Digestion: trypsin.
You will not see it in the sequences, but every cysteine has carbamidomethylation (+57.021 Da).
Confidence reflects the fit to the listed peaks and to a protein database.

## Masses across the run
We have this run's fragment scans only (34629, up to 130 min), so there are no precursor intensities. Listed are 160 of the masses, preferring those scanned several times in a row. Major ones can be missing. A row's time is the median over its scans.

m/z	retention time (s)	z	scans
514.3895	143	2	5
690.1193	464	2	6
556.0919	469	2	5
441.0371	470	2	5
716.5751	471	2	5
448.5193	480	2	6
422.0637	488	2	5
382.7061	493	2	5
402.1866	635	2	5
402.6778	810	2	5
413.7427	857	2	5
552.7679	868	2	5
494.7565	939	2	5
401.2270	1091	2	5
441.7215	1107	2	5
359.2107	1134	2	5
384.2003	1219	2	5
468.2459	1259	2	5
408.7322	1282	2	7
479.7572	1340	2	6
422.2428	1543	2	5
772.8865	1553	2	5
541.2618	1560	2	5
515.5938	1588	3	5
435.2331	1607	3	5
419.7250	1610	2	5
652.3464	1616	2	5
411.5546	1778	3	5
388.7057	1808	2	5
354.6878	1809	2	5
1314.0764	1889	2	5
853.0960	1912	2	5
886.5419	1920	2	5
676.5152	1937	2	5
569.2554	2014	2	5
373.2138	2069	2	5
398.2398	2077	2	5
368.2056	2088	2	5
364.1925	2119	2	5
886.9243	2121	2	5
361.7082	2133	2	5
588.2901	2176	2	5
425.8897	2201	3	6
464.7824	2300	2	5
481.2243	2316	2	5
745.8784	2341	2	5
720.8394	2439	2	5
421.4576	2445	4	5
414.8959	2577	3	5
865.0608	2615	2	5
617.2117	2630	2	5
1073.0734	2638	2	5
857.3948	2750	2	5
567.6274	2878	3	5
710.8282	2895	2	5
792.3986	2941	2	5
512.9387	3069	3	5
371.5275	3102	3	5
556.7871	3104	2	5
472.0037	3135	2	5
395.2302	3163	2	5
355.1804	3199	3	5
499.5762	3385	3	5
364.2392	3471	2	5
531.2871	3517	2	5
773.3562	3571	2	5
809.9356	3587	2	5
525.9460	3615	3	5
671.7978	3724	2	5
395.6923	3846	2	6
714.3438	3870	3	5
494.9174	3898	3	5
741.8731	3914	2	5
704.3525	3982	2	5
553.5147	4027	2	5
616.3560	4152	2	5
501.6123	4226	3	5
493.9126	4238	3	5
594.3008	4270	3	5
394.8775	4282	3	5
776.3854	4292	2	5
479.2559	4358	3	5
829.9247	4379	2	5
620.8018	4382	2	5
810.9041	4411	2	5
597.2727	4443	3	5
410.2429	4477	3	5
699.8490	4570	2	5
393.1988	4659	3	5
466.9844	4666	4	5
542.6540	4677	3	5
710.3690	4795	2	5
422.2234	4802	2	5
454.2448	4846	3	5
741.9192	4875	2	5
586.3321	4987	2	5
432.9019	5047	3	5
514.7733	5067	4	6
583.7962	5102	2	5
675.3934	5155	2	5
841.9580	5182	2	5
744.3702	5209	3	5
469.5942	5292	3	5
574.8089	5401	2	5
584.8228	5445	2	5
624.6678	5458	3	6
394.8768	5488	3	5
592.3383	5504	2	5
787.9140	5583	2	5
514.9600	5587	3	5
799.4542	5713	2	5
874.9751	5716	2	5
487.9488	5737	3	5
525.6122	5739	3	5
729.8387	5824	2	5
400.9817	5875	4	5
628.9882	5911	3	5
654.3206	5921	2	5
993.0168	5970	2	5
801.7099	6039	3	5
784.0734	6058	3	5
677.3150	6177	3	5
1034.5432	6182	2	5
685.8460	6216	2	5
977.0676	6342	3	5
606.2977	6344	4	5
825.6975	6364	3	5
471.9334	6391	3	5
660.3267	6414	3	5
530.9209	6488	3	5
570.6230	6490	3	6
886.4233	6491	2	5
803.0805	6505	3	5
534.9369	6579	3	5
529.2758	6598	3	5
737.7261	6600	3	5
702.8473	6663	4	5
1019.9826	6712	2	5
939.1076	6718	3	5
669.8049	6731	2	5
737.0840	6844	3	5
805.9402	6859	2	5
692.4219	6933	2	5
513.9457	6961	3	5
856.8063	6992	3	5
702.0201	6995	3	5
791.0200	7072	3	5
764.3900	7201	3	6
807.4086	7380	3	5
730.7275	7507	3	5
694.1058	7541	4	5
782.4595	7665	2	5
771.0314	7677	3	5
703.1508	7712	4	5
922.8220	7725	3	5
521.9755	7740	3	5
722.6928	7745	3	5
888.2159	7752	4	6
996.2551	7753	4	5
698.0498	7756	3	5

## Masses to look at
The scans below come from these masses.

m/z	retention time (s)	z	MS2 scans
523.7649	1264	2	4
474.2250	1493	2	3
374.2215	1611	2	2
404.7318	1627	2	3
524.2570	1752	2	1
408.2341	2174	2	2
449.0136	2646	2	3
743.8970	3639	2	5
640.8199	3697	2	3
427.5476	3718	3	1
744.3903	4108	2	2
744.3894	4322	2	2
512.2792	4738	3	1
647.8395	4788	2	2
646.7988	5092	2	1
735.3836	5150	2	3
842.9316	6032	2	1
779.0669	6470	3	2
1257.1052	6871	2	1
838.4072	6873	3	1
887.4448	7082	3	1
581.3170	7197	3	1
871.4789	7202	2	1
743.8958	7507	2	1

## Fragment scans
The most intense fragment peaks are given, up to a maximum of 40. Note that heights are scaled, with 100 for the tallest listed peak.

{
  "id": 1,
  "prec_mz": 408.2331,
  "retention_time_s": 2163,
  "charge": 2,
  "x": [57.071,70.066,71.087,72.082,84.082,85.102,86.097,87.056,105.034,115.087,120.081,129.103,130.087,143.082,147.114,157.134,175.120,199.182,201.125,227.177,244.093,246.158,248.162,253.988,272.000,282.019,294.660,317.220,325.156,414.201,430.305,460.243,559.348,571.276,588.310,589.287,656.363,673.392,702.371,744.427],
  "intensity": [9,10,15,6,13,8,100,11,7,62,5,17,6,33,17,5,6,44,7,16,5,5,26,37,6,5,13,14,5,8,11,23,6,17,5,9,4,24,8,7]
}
Likeliest peptide: AANELGLK
Est. probability: 0.50
Competing matches: AANELGIK (0.50)
Annotated peaks, taking the likeliest candidate:
imm. K-NH3: 84.082
imm. L/I: 86.097
imm. N: 87.056
a2: 115.087
y1-H2O: 129.103
y1-NH3: 130.087
b2: 143.082
y1: 147.114
internal-NE: 244.093
y3: 317.220
internal-NELG: 414.201
y4: 430.305
y5: 559.348
y6-NH3: 656.363
y6: 673.392
y7: 744.427

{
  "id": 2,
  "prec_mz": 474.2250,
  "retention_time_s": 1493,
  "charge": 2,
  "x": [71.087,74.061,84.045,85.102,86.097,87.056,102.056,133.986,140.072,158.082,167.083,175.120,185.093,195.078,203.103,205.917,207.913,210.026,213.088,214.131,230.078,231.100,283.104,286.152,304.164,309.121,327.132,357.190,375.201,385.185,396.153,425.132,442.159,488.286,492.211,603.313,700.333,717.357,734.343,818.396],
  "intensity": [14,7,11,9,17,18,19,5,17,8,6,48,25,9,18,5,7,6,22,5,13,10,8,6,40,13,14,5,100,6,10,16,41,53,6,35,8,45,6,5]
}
Likeliest peptide: ETNDLAER
Est. probability: 0.99
Competing matches: -
Annotated peaks:
imm. T: 74.061
imm. E-H2O: 84.045
imm. L/I: 86.097
imm. N: 87.056
a1: 102.056
y1: 175.120
a2: 203.103
b2-H2O: 213.088
internal-ND: 230.078
b2: 231.100
y2-H2O: 286.152
y2: 304.164
b3-H2O: 327.132
y3-H2O: 357.190
y3: 375.201
b4-H2O: 442.159
y4: 488.286
y5: 603.313
y6-NH3: 700.333
y6: 717.357

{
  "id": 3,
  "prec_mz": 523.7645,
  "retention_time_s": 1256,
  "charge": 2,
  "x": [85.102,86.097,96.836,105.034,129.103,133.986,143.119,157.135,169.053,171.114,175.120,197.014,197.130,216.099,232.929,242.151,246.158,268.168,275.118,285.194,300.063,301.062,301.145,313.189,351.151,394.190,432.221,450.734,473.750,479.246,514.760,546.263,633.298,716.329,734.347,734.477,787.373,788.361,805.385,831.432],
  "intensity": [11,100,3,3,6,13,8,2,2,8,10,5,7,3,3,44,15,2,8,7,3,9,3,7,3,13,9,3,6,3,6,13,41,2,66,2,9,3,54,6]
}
Likeliest peptide: AGLATSNGEAR
Est. probability: 0.99
Competing matches: -
Annotated peaks:
imm. L/I: 86.097
internal-GL-CO: 143.119
internal-GL: 171.114
y1: 175.120
b3: 242.151
y2: 246.158
a4: 285.194
b4: 313.189
y8-H2O 2+: 394.190
y4: 432.221
y9-H2O 2+: 450.734
y10-H2O 2+: 479.246
precursor-H2O 2+: 514.760
y5: 546.263
y6: 633.298
y7-H2O: 716.329
y7: 734.347
y8-H2O: 787.373
y8-NH3: 788.361
y8: 805.385

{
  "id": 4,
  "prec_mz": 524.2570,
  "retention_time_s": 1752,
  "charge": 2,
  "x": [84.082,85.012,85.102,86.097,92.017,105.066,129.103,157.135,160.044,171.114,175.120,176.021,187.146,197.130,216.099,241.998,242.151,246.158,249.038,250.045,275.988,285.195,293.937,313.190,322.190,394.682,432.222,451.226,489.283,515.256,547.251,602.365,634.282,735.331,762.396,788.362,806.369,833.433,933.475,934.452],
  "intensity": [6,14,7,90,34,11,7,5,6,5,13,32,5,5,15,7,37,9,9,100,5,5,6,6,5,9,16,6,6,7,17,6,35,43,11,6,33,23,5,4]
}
Relative to scan 3, this peptide measures about 0.98 Da heavier. Recurring here: that scan's b3, b4, y1, y2 and y4. Moved by the same mass: scan 3's y5 to 547.251, y6 to 634.282, y7 to 735.331, y8 to 806.369.
Likeliest peptide: AGLATSN[+0.9840]GEAR
Est. probability: 0.99
Competing matches: -
Annotated peaks:
imm. L/I: 86.097
internal-GL: 171.114
y1: 175.120
b3: 242.151
y2: 246.158
a4: 285.195
b4: 313.190
y8-H2O 2+: 394.682
y4: 432.222
y9-H2O 2+: 451.226
precursor-H2O 2+: 515.256
y5: 547.251
y6: 634.282
y7: 735.331
y8-H2O: 788.362
y8: 806.369

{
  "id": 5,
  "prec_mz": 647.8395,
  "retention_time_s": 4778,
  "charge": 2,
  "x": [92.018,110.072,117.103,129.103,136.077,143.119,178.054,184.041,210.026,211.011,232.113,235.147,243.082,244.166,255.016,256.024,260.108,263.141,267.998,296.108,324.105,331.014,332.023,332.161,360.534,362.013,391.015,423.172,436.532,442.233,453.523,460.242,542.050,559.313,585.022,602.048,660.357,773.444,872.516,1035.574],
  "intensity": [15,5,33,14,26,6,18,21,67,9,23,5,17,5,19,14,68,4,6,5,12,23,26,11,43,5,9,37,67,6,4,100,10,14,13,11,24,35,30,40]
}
Likeliest peptide: VCYVLTVPTDK
Est. probability: 0.99
Competing matches: -
Annotated peaks:
y1-H2O: 129.103
imm. Y: 136.077
a2: 232.113
internal-YV-CO: 235.147
b2: 260.108
internal-YV: 263.141
internal-CY-CO: 296.108
internal-CY: 324.105
b3: 423.172
y4-H2O: 442.233
y4: 460.242
y5: 559.313
y6: 660.357
y7: 773.444
y8: 872.516
y9: 1035.574

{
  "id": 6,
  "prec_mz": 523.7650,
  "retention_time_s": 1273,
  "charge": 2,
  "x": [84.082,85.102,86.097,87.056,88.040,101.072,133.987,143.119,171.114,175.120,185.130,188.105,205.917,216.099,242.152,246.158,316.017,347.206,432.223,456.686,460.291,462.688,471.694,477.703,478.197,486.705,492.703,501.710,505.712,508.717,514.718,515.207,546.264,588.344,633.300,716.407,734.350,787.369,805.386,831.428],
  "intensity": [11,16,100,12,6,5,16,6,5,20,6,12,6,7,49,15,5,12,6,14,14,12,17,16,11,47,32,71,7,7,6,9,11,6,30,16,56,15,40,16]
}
Same precursor as scan 3 and at about the same time. The peaks in common include scan 3's b3, y1, y2, y4, y5, y6, y7 and y8.
Likeliest peptide: AGLATSNGEAR
Est. probability: 0.99
Competing matches: -
Annotated peaks:
imm. L/I: 86.097
imm. N: 87.056
a2: 101.072
internal-GL-CO: 143.119
internal-GL: 171.114
y1: 175.120
internal-LA: 185.130
b3: 242.152
y2: 246.158
y4: 432.223
y5: 546.264
y6: 633.300
y7: 734.350
y8-H2O: 787.369
y8: 805.386

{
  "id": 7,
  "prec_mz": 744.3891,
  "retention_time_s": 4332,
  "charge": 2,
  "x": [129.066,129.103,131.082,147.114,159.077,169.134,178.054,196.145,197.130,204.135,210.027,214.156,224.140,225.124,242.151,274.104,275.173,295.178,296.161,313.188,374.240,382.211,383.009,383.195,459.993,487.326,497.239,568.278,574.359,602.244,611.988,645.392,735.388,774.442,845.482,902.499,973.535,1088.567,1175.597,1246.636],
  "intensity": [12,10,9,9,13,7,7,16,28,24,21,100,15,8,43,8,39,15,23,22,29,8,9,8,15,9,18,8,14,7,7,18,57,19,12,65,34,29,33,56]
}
Likeliest peptide: QIASN[+0.9840]AGAEASIVAGK
Est. probability: 0.99
Competing matches: -
Annotated peaks:
internal-AG: 129.066
y1-H2O: 129.103
internal-AS-CO: 131.082
y1: 147.114
internal-AS: 159.077
y2: 204.135
a2: 214.156
b2-H2O: 224.140
b2-NH3: 225.124
b2: 242.151
internal-ASN[+0.9840]: 274.104
y3: 275.173
b3-H2O: 295.178
b3-NH3: 296.161
b3: 313.188
y4: 374.240
b4-H2O: 382.211
b4-NH3: 383.195
y5: 487.326
b5-H2O: 497.239
b6-H2O: 568.278
y6: 574.359
y7: 645.392
precursor-H2O 2+: 735.388
y8: 774.442
y9: 845.482
y10: 902.499
y11: 973.535
y12: 1088.567
y13: 1175.597
y14: 1246.636

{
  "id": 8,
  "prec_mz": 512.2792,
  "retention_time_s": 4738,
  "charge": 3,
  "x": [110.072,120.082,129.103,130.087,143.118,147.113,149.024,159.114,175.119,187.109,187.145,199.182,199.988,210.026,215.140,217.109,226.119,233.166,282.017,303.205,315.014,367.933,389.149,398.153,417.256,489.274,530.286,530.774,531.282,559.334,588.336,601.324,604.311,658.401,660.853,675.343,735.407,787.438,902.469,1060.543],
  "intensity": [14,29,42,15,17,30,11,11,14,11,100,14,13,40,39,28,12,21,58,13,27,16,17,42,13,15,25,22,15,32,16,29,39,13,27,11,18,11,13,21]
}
Likeliest peptide: TLIFSADEVAANRK
Est. probability: 0.99
Competing matches: -
Annotated peaks:
imm. F: 120.082
y1-H2O: 129.103
y1-NH3: 130.087
y1: 147.113
a2: 187.145
b2: 215.140
y3: 417.256
y10 2+: 530.774
y5: 559.334
y11 2+: 604.311
y6: 658.401
y12 2+: 660.853
y7: 787.438
y8: 902.469
y10: 1060.543

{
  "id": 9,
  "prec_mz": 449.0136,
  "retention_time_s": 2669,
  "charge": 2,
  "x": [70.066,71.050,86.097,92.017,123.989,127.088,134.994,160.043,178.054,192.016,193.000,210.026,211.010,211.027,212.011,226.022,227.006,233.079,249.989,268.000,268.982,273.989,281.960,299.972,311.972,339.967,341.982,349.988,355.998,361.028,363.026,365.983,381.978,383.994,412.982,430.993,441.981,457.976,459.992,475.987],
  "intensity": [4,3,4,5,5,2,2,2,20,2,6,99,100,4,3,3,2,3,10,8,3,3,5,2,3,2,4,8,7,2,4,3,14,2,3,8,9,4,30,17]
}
Likeliest peptide: none found

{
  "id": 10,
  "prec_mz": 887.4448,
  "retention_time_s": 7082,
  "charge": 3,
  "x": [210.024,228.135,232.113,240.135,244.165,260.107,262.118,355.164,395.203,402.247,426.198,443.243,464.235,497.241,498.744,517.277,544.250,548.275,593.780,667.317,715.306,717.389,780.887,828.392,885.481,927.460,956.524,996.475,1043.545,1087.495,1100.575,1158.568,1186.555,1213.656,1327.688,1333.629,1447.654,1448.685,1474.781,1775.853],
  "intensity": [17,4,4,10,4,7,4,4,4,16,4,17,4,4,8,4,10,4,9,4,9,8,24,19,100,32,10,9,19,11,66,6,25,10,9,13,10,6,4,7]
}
Likeliest peptide: REGNEEIVCVFNLGSAPATVDLGGR
Est. probability: 0.99
Competing matches: -
Annotated peaks:
internal-NL: 228.135
internal-VC-CO: 232.113
internal-APA: 240.135
internal-VC: 260.107
internal-FN: 262.118
y4: 402.247
y9 2+: 443.243
b8 2+: 464.235
y5: 517.277
b9 2+: 544.250
b10 2+: 593.780
b11 2+: 667.317
b6: 715.306
y7: 717.389
b13 2+: 780.887
b7: 828.392
y9: 885.481
b8: 927.460
y10: 956.524
y11: 1043.545
b9: 1087.495
y12: 1100.575
a10: 1158.568
b10: 1186.555
y13: 1213.656
y14: 1327.688
b11: 1333.629
b12: 1447.654
y15: 1474.781
b16: 1775.853

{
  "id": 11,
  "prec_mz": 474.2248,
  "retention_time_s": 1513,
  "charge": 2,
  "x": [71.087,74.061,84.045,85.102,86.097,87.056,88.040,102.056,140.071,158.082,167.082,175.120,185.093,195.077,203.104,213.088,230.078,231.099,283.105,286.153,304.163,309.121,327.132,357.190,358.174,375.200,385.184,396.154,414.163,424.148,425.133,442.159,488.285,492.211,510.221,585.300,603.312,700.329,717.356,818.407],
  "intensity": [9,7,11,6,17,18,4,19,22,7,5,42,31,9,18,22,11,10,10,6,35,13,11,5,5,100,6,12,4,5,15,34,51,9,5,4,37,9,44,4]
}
The same precursor as scan 2 and at about the same time. The peaks in common include scan 2's b2, y1, y2, y3, y4, y5 and y6.
Likeliest peptide: ETNDLAER
Est. probability: 0.99
Competing matches: -
Annotated peaks:
imm. T: 74.061
imm. E-H2O: 84.045
imm. L/I: 86.097
imm. N: 87.056
imm. D: 88.040
a1: 102.056
y1: 175.120
a2: 203.104
b2-H2O: 213.088
internal-ND: 230.078
b2: 231.099
y2-H2O: 286.153
y2: 304.163
b3-H2O: 327.132
y3-H2O: 357.190
y3-NH3: 358.174
y3: 375.200
b4-H2O: 442.159
y4: 488.285
y5-H2O: 585.300
y5: 603.312
y6-NH3: 700.329
y6: 717.356
y7: 818.407

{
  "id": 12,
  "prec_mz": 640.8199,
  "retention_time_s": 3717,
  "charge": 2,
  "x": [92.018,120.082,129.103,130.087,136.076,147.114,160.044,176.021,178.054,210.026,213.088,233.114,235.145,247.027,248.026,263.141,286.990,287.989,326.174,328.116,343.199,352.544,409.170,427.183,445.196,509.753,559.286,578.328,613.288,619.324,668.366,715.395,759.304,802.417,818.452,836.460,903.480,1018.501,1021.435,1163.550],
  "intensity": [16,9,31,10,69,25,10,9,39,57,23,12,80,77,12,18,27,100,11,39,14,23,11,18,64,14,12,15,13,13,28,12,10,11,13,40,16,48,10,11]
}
Likeliest peptide: YVDTSHGNFLK
Est. probability: 0.99
Competing matches: -
Annotated peaks:
imm. F: 120.082
y1-H2O: 129.103
y1-NH3: 130.087
imm. Y: 136.076
y1: 147.114
a2: 235.145
b2: 263.141
y9 2+: 509.753
y10 2+: 559.286
y5: 578.328
y6: 715.395
y7: 802.417
y8: 903.480
y9: 1018.501
b9: 1021.435

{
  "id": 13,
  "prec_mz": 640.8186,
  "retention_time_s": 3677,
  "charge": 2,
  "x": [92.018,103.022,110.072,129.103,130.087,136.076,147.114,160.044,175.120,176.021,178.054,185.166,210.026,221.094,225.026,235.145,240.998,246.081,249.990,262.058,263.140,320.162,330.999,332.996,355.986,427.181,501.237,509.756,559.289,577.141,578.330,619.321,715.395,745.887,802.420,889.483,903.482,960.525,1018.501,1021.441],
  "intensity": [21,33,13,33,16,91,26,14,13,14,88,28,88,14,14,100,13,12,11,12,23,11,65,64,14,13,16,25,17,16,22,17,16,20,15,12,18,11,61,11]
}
The same precursor as scan 12. The peaks in common include scan 12's y1, y5, y6, y7, y8, y9, y9 2+ and y10 2+.
Likeliest peptide: YVDTSHGNFLK
Est. probability: 0.99
Competing matches: -
Annotated peaks:
imm. H: 110.072
y1-H2O: 129.103
y1-NH3: 130.087
imm. Y: 136.076
y1: 147.114
a2: 235.145
b2: 263.140
y9-NH3 2+: 501.237
y9 2+: 509.756
y10 2+: 559.289
y5: 578.330
y6: 715.395
y7: 802.420
y8: 903.482
y9: 1018.501
b9: 1021.441

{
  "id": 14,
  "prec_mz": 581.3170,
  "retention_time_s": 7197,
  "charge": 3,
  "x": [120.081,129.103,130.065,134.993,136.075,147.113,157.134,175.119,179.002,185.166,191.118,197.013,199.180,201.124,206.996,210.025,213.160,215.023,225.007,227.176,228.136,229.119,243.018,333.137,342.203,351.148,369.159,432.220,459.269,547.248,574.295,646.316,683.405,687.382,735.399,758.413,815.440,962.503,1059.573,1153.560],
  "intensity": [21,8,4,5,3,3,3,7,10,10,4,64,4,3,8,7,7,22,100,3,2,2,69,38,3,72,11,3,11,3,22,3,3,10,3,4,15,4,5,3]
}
Likeliest peptide: VLLLDEPFGALDANVR
Est. probability: 0.90
Competing matches: -
Annotated peaks:
imm. F: 120.081
y1: 175.119
a2: 185.166
b2: 213.160
internal-LLD: 342.203
y4: 459.269
y5: 574.295
b6: 683.405
y6: 687.382
y7: 758.413
y8: 815.440
y9: 962.503
y10: 1059.573

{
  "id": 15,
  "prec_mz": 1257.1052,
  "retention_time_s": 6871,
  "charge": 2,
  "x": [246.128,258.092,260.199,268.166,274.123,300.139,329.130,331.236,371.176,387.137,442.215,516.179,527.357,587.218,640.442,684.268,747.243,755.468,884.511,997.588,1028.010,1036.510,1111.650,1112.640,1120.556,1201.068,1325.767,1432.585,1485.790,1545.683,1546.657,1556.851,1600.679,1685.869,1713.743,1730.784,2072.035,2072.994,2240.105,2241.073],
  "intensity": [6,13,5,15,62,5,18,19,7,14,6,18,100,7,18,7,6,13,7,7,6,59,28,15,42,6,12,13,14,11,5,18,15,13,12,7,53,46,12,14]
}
Likeliest peptide: ICPAPCEEACTLNLEDIPVAIK
Est. probability: 0.99
Competing matches: -
Annotated peaks:
a2: 246.128
internal-CP: 258.092
y2: 260.199
internal-PVA: 268.166
b2: 274.123
internal-CPA: 329.130
y3: 331.236
b3: 371.176
internal-PCE: 387.137
b4: 442.215
internal-PCEE: 516.179
y5: 527.357
internal-PCEEA: 587.218
y6: 640.442
internal-PAPCEE: 684.268
internal-PCEEAC: 747.243
y7: 755.468
y8: 884.511
y9: 997.588
y18 2+: 1036.510
y10: 1111.650
y20 2+: 1120.556
y12: 1325.767
y13: 1485.790
y14: 1556.851
y15: 1685.869
y18: 2072.035
y20: 2240.105

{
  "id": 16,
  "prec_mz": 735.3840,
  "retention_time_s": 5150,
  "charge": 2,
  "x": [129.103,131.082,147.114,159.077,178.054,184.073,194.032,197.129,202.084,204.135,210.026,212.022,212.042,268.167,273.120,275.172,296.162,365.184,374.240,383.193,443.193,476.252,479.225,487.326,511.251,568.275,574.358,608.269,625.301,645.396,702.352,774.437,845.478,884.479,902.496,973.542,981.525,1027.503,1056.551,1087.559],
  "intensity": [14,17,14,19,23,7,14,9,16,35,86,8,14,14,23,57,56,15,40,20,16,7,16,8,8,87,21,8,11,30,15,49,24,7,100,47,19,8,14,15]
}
Relative to scan 7, this peptide measures about 18.01 Da lighter. Shared peaks include scan 7's y4, y5, y6, y7, y8, y9, y10 and y11.
Likeliest peptide: [-17.0265]-QIASNAGAEASIVAGK
Est. probability: 0.99
Competing matches: -
Annotated peaks:
y1-H2O: 129.103
internal-AS-CO: 131.082
y1: 147.114
internal-AS: 159.077
internal-SN-H2O: 184.073
a2: 197.129
internal-SN: 202.084
y2: 204.135
a3: 268.167
internal-ASN: 273.120
y3: 275.172
b3: 296.162
b4-H2O: 365.184
y4: 374.240
b4: 383.193
b5-H2O: 479.225
y5: 487.326
b6: 568.275
y6: 574.358
b7-NH3: 608.269
b7: 625.301
y7: 645.396
y8: 774.437
y9: 845.478
y10-H2O: 884.479
y10: 902.496
y11: 973.542

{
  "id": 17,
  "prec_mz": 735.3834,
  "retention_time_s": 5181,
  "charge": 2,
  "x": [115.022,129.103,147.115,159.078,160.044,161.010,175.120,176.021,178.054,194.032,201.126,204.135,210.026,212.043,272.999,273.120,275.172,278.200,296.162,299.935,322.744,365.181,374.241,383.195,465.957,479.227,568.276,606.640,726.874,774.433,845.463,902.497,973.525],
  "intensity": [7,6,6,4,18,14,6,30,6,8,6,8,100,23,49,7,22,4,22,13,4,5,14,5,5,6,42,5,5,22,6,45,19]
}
The same precursor as scan 16. Shared peaks include that scan's y1, y2, y3, y4, y8, y9, y10 and y11.
Likeliest peptide: [-17.0265]-QIASNAGAEASIVAGK
Est. probability: 0.99
Competing matches: -
Annotated peaks:
y1-H2O: 129.103
y1: 147.115
internal-AS: 159.078
internal-SI: 201.126
y2: 204.135
internal-ASN: 273.120
y3: 275.172
b3: 296.162
b4-H2O: 365.181
y4: 374.241
b4: 383.195
b5-H2O: 479.227
b6: 568.276
precursor-NH3 2+: 726.874
y8: 774.433
y9: 845.463
y10: 902.497
y11: 973.525

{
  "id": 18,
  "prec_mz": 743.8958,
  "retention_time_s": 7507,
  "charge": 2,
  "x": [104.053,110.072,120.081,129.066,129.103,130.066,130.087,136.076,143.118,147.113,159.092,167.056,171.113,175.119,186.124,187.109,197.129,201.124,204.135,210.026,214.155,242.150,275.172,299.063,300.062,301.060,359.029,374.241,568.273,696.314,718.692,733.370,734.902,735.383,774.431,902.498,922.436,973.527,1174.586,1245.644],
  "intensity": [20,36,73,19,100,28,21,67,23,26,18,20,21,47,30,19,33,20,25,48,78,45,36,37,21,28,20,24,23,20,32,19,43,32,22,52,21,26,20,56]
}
Compared with scan 7, the neutral mass is about 0.99 Da lighter. The peaks in common include that scan's b2, y1, y2, y3, y4, y8, y10 and y11. Moved by the same mass: scan 7's y14 to 1245.644.
Likeliest peptide: QIASNAGAEASIVAGK
Est. probability: 0.99
Competing matches: -
Annotated peaks:
internal-AG: 129.066
y1-H2O: 129.103
y1-NH3: 130.087
internal-VA-CO: 143.118
y1: 147.113
internal-VA: 171.113
y2-H2O: 186.124
y2-NH3: 187.109
internal-SI: 201.124
y2: 204.135
a2: 214.155
b2: 242.150
y3: 275.172
y4: 374.241
b6-NH3: 568.273
precursor-H2O 2+: 734.902
precursor-NH3 2+: 735.383
y8: 774.431
y10: 902.498
y11: 973.527
y14: 1245.644

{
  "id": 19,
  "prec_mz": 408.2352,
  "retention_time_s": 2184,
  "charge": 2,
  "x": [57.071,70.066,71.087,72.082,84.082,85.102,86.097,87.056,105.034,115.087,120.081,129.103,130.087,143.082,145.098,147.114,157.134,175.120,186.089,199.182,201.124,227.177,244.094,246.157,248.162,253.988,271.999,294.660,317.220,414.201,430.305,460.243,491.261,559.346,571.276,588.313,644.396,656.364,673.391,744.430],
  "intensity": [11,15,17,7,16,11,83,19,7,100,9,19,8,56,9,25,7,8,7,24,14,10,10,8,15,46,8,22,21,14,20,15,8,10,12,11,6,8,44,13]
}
Likeliest peptide: AANELGLK
Est. probability: 0.50
Competing matches: AANELGIK (0.50)
Annotated peaks, taking the likeliest candidate:
imm. K-NH3: 84.082
imm. L/I: 86.097
imm. N: 87.056
a2: 115.087
y1-H2O: 129.103
y1-NH3: 130.087
b2: 143.082
y1: 147.114
internal-AN: 186.089
internal-NE: 244.094
y3: 317.220
internal-NELG: 414.201
y4: 430.305
y5: 559.346
y6-NH3: 656.364
y6: 673.391
y7: 744.430

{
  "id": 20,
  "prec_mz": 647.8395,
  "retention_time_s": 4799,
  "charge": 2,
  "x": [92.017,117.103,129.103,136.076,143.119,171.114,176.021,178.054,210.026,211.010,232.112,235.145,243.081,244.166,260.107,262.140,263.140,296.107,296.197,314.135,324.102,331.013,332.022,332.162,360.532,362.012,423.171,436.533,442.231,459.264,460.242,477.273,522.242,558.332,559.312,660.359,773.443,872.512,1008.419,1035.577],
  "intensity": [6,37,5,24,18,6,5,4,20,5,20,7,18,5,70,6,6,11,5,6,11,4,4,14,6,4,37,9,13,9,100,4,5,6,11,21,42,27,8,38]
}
The same precursor as scan 5 and at about the same time. The peaks in common include that scan's b2, b3, y4, y5, y6, y7, y8 and y9.
Likeliest peptide: VCYVLTVPTDK
Est. probability: 0.99
Competing matches: -
Annotated peaks:
y1-H2O: 129.103
imm. Y: 136.076
a2: 232.112
internal-YV-CO: 235.145
b2: 260.107
y2: 262.140
internal-YV: 263.140
internal-CY-CO: 296.107
internal-PTD: 314.135
internal-CY: 324.102
b3: 423.171
y4-H2O: 442.231
y4: 460.242
internal-YVLT: 477.273
b4: 522.242
y5: 559.312
y6: 660.359
y7: 773.443
y8: 872.512
y9: 1035.577

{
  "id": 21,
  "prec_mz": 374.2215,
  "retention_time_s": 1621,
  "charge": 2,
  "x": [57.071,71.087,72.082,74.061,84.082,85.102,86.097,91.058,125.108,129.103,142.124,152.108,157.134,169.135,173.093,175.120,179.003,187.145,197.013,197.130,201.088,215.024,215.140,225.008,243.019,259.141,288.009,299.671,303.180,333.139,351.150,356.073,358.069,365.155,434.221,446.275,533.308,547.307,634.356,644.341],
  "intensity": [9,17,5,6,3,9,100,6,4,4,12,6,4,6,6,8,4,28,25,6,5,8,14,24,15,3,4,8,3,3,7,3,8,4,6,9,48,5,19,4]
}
Likeliest peptide: LTSGLTR
Est. probability: 0.99
Competing matches: -
Annotated peaks:
imm. T: 74.061
imm. L/I: 86.097
y1: 175.120
a2: 187.145
b2-H2O: 197.130
b2: 215.140
y2-NH3: 259.141
y4: 446.275
y5: 533.308
y6: 634.356

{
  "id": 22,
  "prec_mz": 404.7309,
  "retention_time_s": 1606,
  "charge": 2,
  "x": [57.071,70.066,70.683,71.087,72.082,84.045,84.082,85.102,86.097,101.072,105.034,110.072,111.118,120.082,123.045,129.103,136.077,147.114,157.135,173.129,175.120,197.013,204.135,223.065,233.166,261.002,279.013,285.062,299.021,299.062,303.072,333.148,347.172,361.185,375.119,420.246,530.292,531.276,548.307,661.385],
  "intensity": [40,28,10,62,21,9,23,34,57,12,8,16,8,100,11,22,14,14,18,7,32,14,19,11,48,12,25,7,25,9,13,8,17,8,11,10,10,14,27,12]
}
Likeliest peptide: FLQTTAK
Est. probability: 0.99
Competing matches: -
Annotated peaks:
imm. Q-NH3: 84.045
imm. K-NH3: 84.082
imm. L/I: 86.097
imm. Q: 101.072
imm. F: 120.082
y1-H2O: 129.103
y1: 147.114
a2: 233.166
y4: 420.246
y5-H2O: 530.292
y5-NH3: 531.276
y5: 548.307
y6: 661.385

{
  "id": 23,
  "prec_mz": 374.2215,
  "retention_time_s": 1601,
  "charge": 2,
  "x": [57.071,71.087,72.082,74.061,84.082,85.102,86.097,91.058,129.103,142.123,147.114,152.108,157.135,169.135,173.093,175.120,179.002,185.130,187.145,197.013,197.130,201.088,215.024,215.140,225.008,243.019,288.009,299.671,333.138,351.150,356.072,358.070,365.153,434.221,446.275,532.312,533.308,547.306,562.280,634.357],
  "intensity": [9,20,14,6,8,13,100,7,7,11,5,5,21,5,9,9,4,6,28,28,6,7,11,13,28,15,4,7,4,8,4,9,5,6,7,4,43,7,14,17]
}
The same precursor as scan 21 and at about the same time. Shared peaks include scan 21's b2, y1, y4, y5 and y6.
Likeliest peptide: LTSGLTR
Est. probability: 0.95
Competing matches: -
Annotated peaks:
imm. T: 74.061
imm. L/I: 86.097
y1: 175.120
a2: 187.145
b2-H2O: 197.130
b2: 215.140
y4: 446.275
y5: 533.308
y6: 634.357

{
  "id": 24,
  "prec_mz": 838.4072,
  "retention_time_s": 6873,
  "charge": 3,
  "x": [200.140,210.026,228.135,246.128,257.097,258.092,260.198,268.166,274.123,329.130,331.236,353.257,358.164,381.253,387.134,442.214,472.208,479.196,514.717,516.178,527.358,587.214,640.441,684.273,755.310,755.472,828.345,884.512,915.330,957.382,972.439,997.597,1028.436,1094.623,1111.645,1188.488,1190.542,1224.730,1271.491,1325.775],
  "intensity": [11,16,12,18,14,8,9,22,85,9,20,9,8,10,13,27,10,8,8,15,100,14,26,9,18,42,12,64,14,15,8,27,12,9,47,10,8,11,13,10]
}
The same neutral mass as scan 15, at another charge and at about the same time. Shared peaks include that scan's y3, y5, y6, y7, y8, y9, y10 and y12.
Likeliest peptide: ICPAPCEEACTLNLEDIPVAIK
Est. probability: 0.99
Competing matches: -
Annotated peaks:
internal-LN-CO: 200.140
internal-LN: 228.135
a2: 246.128
internal-CP: 258.092
y2: 260.198
internal-PVA: 268.166
b2: 274.123
internal-CPA: 329.130
y3: 331.236
internal-LED: 358.164
internal-IPVA: 381.253
internal-PCE: 387.134
b4: 442.214
internal-NLED: 472.208
internal-PCEE: 516.178
y5: 527.358
internal-PCEEA: 587.214
y6: 640.441
internal-PAPCEE: 684.273
y7: 755.472
b7: 828.345
y8: 884.512
b8: 957.382
y9: 997.597
y10-NH3: 1094.623
y10: 1111.645
y11: 1224.730
b11-H2O: 1271.491
y12: 1325.775

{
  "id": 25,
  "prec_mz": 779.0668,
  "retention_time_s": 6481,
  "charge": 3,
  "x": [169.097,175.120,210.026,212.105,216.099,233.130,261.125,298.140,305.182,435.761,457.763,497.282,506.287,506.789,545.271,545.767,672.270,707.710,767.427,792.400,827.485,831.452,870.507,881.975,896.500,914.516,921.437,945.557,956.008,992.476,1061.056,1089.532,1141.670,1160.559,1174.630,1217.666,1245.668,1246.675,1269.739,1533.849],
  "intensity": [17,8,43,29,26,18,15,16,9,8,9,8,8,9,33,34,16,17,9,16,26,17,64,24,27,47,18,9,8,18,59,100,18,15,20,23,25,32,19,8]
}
Likeliest peptide: no peptide assigned

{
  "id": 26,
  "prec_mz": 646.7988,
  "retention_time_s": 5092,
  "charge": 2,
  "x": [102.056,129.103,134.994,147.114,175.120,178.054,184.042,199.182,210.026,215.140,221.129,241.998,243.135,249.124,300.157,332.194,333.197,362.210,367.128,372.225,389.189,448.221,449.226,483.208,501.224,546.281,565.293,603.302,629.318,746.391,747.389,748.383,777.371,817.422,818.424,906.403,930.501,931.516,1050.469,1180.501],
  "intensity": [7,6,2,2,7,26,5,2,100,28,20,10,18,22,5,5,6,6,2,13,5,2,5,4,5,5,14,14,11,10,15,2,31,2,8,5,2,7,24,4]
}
Likeliest peptide: LEGSEPDGFWR
Est. probability: 0.99
Competing matches: -
Annotated peaks:
imm. E: 102.056
y1: 175.120
a2: 215.140
b2: 243.135
b3: 300.157
y6 2+: 389.189
y4: 565.293
y6: 777.371
y9: 1050.469
Likely also present: TFILAPNYPAGK [z=2] - y1 147.114, b2 249.124, b3 362.210, y4 372.225, y7 746.391, y8 817.422

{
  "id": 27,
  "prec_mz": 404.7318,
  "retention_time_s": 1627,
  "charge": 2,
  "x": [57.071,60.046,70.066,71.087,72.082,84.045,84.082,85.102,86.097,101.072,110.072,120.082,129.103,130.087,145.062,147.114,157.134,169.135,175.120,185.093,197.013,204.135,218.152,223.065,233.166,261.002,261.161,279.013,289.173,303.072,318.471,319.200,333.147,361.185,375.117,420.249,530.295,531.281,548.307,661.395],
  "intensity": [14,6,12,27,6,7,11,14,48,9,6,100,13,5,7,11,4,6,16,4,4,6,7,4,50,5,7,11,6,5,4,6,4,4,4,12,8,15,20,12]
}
Same precursor as scan 22 and at about the same time. Recurring here: that scan's y1, y4, y5 and y6.
Likeliest peptide: FLQTTAK
Est. probability: 0.99
Competing matches: -
Annotated peaks:
imm. Q-NH3: 84.045
imm. K-NH3: 84.082
imm. L/I: 86.097
imm. Q: 101.072
imm. F: 120.082
y1-H2O: 129.103
y1-NH3: 130.087
y1: 147.114
y2: 218.152
a2: 233.166
b2: 261.161
y3: 319.200
y4: 420.249
y5-H2O: 530.295
y5-NH3: 531.281
y5: 548.307
y6: 661.395

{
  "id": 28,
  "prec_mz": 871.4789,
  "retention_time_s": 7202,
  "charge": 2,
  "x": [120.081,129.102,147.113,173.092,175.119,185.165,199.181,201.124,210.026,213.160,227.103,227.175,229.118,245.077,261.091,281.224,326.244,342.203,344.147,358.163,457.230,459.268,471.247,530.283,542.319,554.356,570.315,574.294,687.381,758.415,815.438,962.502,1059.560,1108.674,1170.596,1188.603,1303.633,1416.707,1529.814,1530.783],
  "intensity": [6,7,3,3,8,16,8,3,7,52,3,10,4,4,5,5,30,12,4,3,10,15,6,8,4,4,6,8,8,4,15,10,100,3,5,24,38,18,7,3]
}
Same neutral mass as scan 14, at another charge and at about the same time. Shared peaks include scan 14's y1, y4, y5, y6, y7, y8, y9 and y10.
Likeliest peptide: VLLLDEPFGALDANVR
Est. probability: 0.99
Competing matches: -
Annotated peaks:
imm. F: 120.081
y1: 175.119
a2: 185.165
internal-LL-CO: 199.181
internal-LD-CO: 201.124
b2: 213.160
internal-EP: 227.103
internal-LL: 227.175
internal-LD: 229.118
internal-DE: 245.077
b3: 326.244
internal-LLD: 342.203
internal-LDE: 358.163
y4: 459.268
internal-LLDE: 471.247
y10 2+: 530.283
b5: 554.356
y5: 574.294
y6: 687.381
y7: 758.415
y8: 815.438
y9: 962.502
y10: 1059.560
y11-H2O: 1170.596
y11: 1188.603
y12: 1303.633
y13: 1416.707

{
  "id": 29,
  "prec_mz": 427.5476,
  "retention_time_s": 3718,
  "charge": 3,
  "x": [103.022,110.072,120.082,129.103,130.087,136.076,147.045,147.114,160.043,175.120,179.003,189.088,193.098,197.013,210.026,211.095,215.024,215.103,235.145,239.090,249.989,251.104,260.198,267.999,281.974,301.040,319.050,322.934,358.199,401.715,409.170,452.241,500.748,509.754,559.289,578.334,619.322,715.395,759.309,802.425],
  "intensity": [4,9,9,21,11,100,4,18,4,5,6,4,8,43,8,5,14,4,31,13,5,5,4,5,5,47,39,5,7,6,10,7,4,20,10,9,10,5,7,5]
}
The same neutral mass as scan 13, at another charge. The peaks in common include scan 13's y1, y5, y6, y7, y9 2+ and y10 2+.
Likeliest peptide: YVDTSHGNFLK
Est. probability: 0.99
Competing matches: -
Annotated peaks:
imm. H: 110.072
imm. F: 120.082
y1-H2O: 129.103
y1-NH3: 130.087
imm. Y: 136.076
y1: 147.114
internal-TS: 189.088
internal-VD: 215.103
a2: 235.145
y2: 260.198
y6 2+: 358.199
y7 2+: 401.715
y8 2+: 452.241
y9-H2O 2+: 500.748
y9 2+: 509.754
y10 2+: 559.289
y5: 578.334
y6: 715.395
y7: 802.425

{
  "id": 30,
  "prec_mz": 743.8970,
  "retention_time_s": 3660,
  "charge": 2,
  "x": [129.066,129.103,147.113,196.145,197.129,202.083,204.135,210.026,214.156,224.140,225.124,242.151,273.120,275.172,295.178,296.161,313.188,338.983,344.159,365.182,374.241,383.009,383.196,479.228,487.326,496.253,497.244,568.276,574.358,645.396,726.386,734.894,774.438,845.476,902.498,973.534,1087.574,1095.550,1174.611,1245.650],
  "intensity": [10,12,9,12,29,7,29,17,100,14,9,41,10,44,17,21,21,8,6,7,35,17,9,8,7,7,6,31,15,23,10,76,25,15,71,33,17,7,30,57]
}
Same precursor as scan 18, but 64 min earlier. The peaks in common include scan 18's y1, y2, y3, y4, y8, y10, y11 and y14.
Likeliest peptide: QIASNAGAEASIVAGK
Est. probability: 0.99
Competing matches: -
Annotated peaks:
internal-AG: 129.066
y1-H2O: 129.103
y1: 147.113
internal-SN: 202.083
y2: 204.135
a2: 214.156
b2-H2O: 224.140
b2-NH3: 225.124
b2: 242.151
internal-ASN: 273.120
y3: 275.172
b3-H2O: 295.178
b3-NH3: 296.161
b3: 313.188
internal-ASNA: 344.159
y4: 374.241
b4-NH3: 383.196
y5: 487.326
b5-H2O: 496.253
b6-NH3: 568.276
y6: 574.358
y7: 645.396
precursor-H2O 2+: 734.894
y8: 774.438
y9: 845.476
y10: 902.498
y11: 973.534
y12: 1087.574
b12-H2O: 1095.550
y13: 1174.611
y14: 1245.650

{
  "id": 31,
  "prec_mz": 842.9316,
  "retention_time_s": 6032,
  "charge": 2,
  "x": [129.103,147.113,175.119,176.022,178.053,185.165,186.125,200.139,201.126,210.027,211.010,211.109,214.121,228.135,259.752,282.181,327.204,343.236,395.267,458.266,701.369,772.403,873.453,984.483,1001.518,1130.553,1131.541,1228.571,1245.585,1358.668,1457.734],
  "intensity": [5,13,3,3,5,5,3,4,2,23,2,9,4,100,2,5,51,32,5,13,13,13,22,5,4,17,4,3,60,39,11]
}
Likeliest peptide: LNVIDEQTAGWDPVK
Est. probability: 0.99
Competing matches: -
Annotated peaks:
y1-H2O: 129.103
y1: 147.113
internal-NV-CO: 186.125
a2: 200.139
b2-NH3: 211.109
internal-NV: 214.121
b2: 228.135
b3: 327.204
y3: 343.236
y4: 458.266
y6: 701.369
y7: 772.403
y8: 873.453
y9-NH3: 984.483
y9: 1001.518
y10: 1130.553
y11: 1245.585
y12: 1358.668
y13: 1457.734

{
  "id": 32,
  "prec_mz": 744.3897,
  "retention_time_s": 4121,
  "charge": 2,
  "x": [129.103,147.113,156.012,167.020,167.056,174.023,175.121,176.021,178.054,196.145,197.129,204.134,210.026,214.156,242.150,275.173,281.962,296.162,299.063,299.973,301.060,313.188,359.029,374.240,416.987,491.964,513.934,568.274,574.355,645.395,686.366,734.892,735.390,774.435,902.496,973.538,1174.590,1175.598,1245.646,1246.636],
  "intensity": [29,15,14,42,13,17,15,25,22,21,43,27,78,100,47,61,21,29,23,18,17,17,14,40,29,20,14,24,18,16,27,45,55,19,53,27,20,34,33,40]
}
Same precursor as scan 7, but 4 min earlier. Shared peaks include that scan's y4, y6, y7, y8, y10, y11, y13 and y14.
Likeliest peptide: QIASN[+0.9840]AGAEASIVAGK
Est. probability: 0.95
Competing matches: -
Annotated peaks:
y1-H2O: 129.103
y1: 147.113
y2: 204.134
a2: 214.156
b2: 242.150
y3: 275.173
b3-NH3: 296.162
b3: 313.188
y4: 374.240
b6-H2O: 568.274
y6: 574.355
y7: 645.395
precursor-H2O 2+: 735.390
y8: 774.435
y10: 902.496
y11: 973.538
y13: 1175.598
y14: 1246.636

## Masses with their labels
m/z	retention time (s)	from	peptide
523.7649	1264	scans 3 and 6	AGLATSNGEAR
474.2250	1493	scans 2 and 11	ETNDLAER
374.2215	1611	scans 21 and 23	LTSGLTR
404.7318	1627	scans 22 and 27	FLQTTAK
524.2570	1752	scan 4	AGLATSN[+0.9840]GEAR
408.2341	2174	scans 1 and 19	AANELGLK (I or L uncertain)
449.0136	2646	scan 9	unknown
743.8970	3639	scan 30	QIASNAGAEASIVAGK
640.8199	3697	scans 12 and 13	YVDTSHGNFLK
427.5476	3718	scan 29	YVDTSHGNFLK
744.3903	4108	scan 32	QIASN[+0.9840]AGAEASIVAGK
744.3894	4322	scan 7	QIASN[+0.9840]AGAEASIVAGK
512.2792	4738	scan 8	TLIFSADEVAANRK
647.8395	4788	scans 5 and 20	VCYVLTVPTDK
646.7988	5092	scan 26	LEGSEPDGFWR
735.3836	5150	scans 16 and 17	[-17.0265]-QIASNAGAEASIVAGK
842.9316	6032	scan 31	LNVIDEQTAGWDPVK
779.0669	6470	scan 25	unknown
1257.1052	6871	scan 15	ICPAPCEEACTLNLEDIPVAIK
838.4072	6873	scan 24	ICPAPCEEACTLNLEDIPVAIK
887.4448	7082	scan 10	REGNEEIVCVFNLGSAPATVDLGGR
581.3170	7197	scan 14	VLLLDEPFGALDANVR
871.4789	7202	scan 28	VLLLDEPFGALDANVR
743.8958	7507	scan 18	QIASNAGAEASIVAGK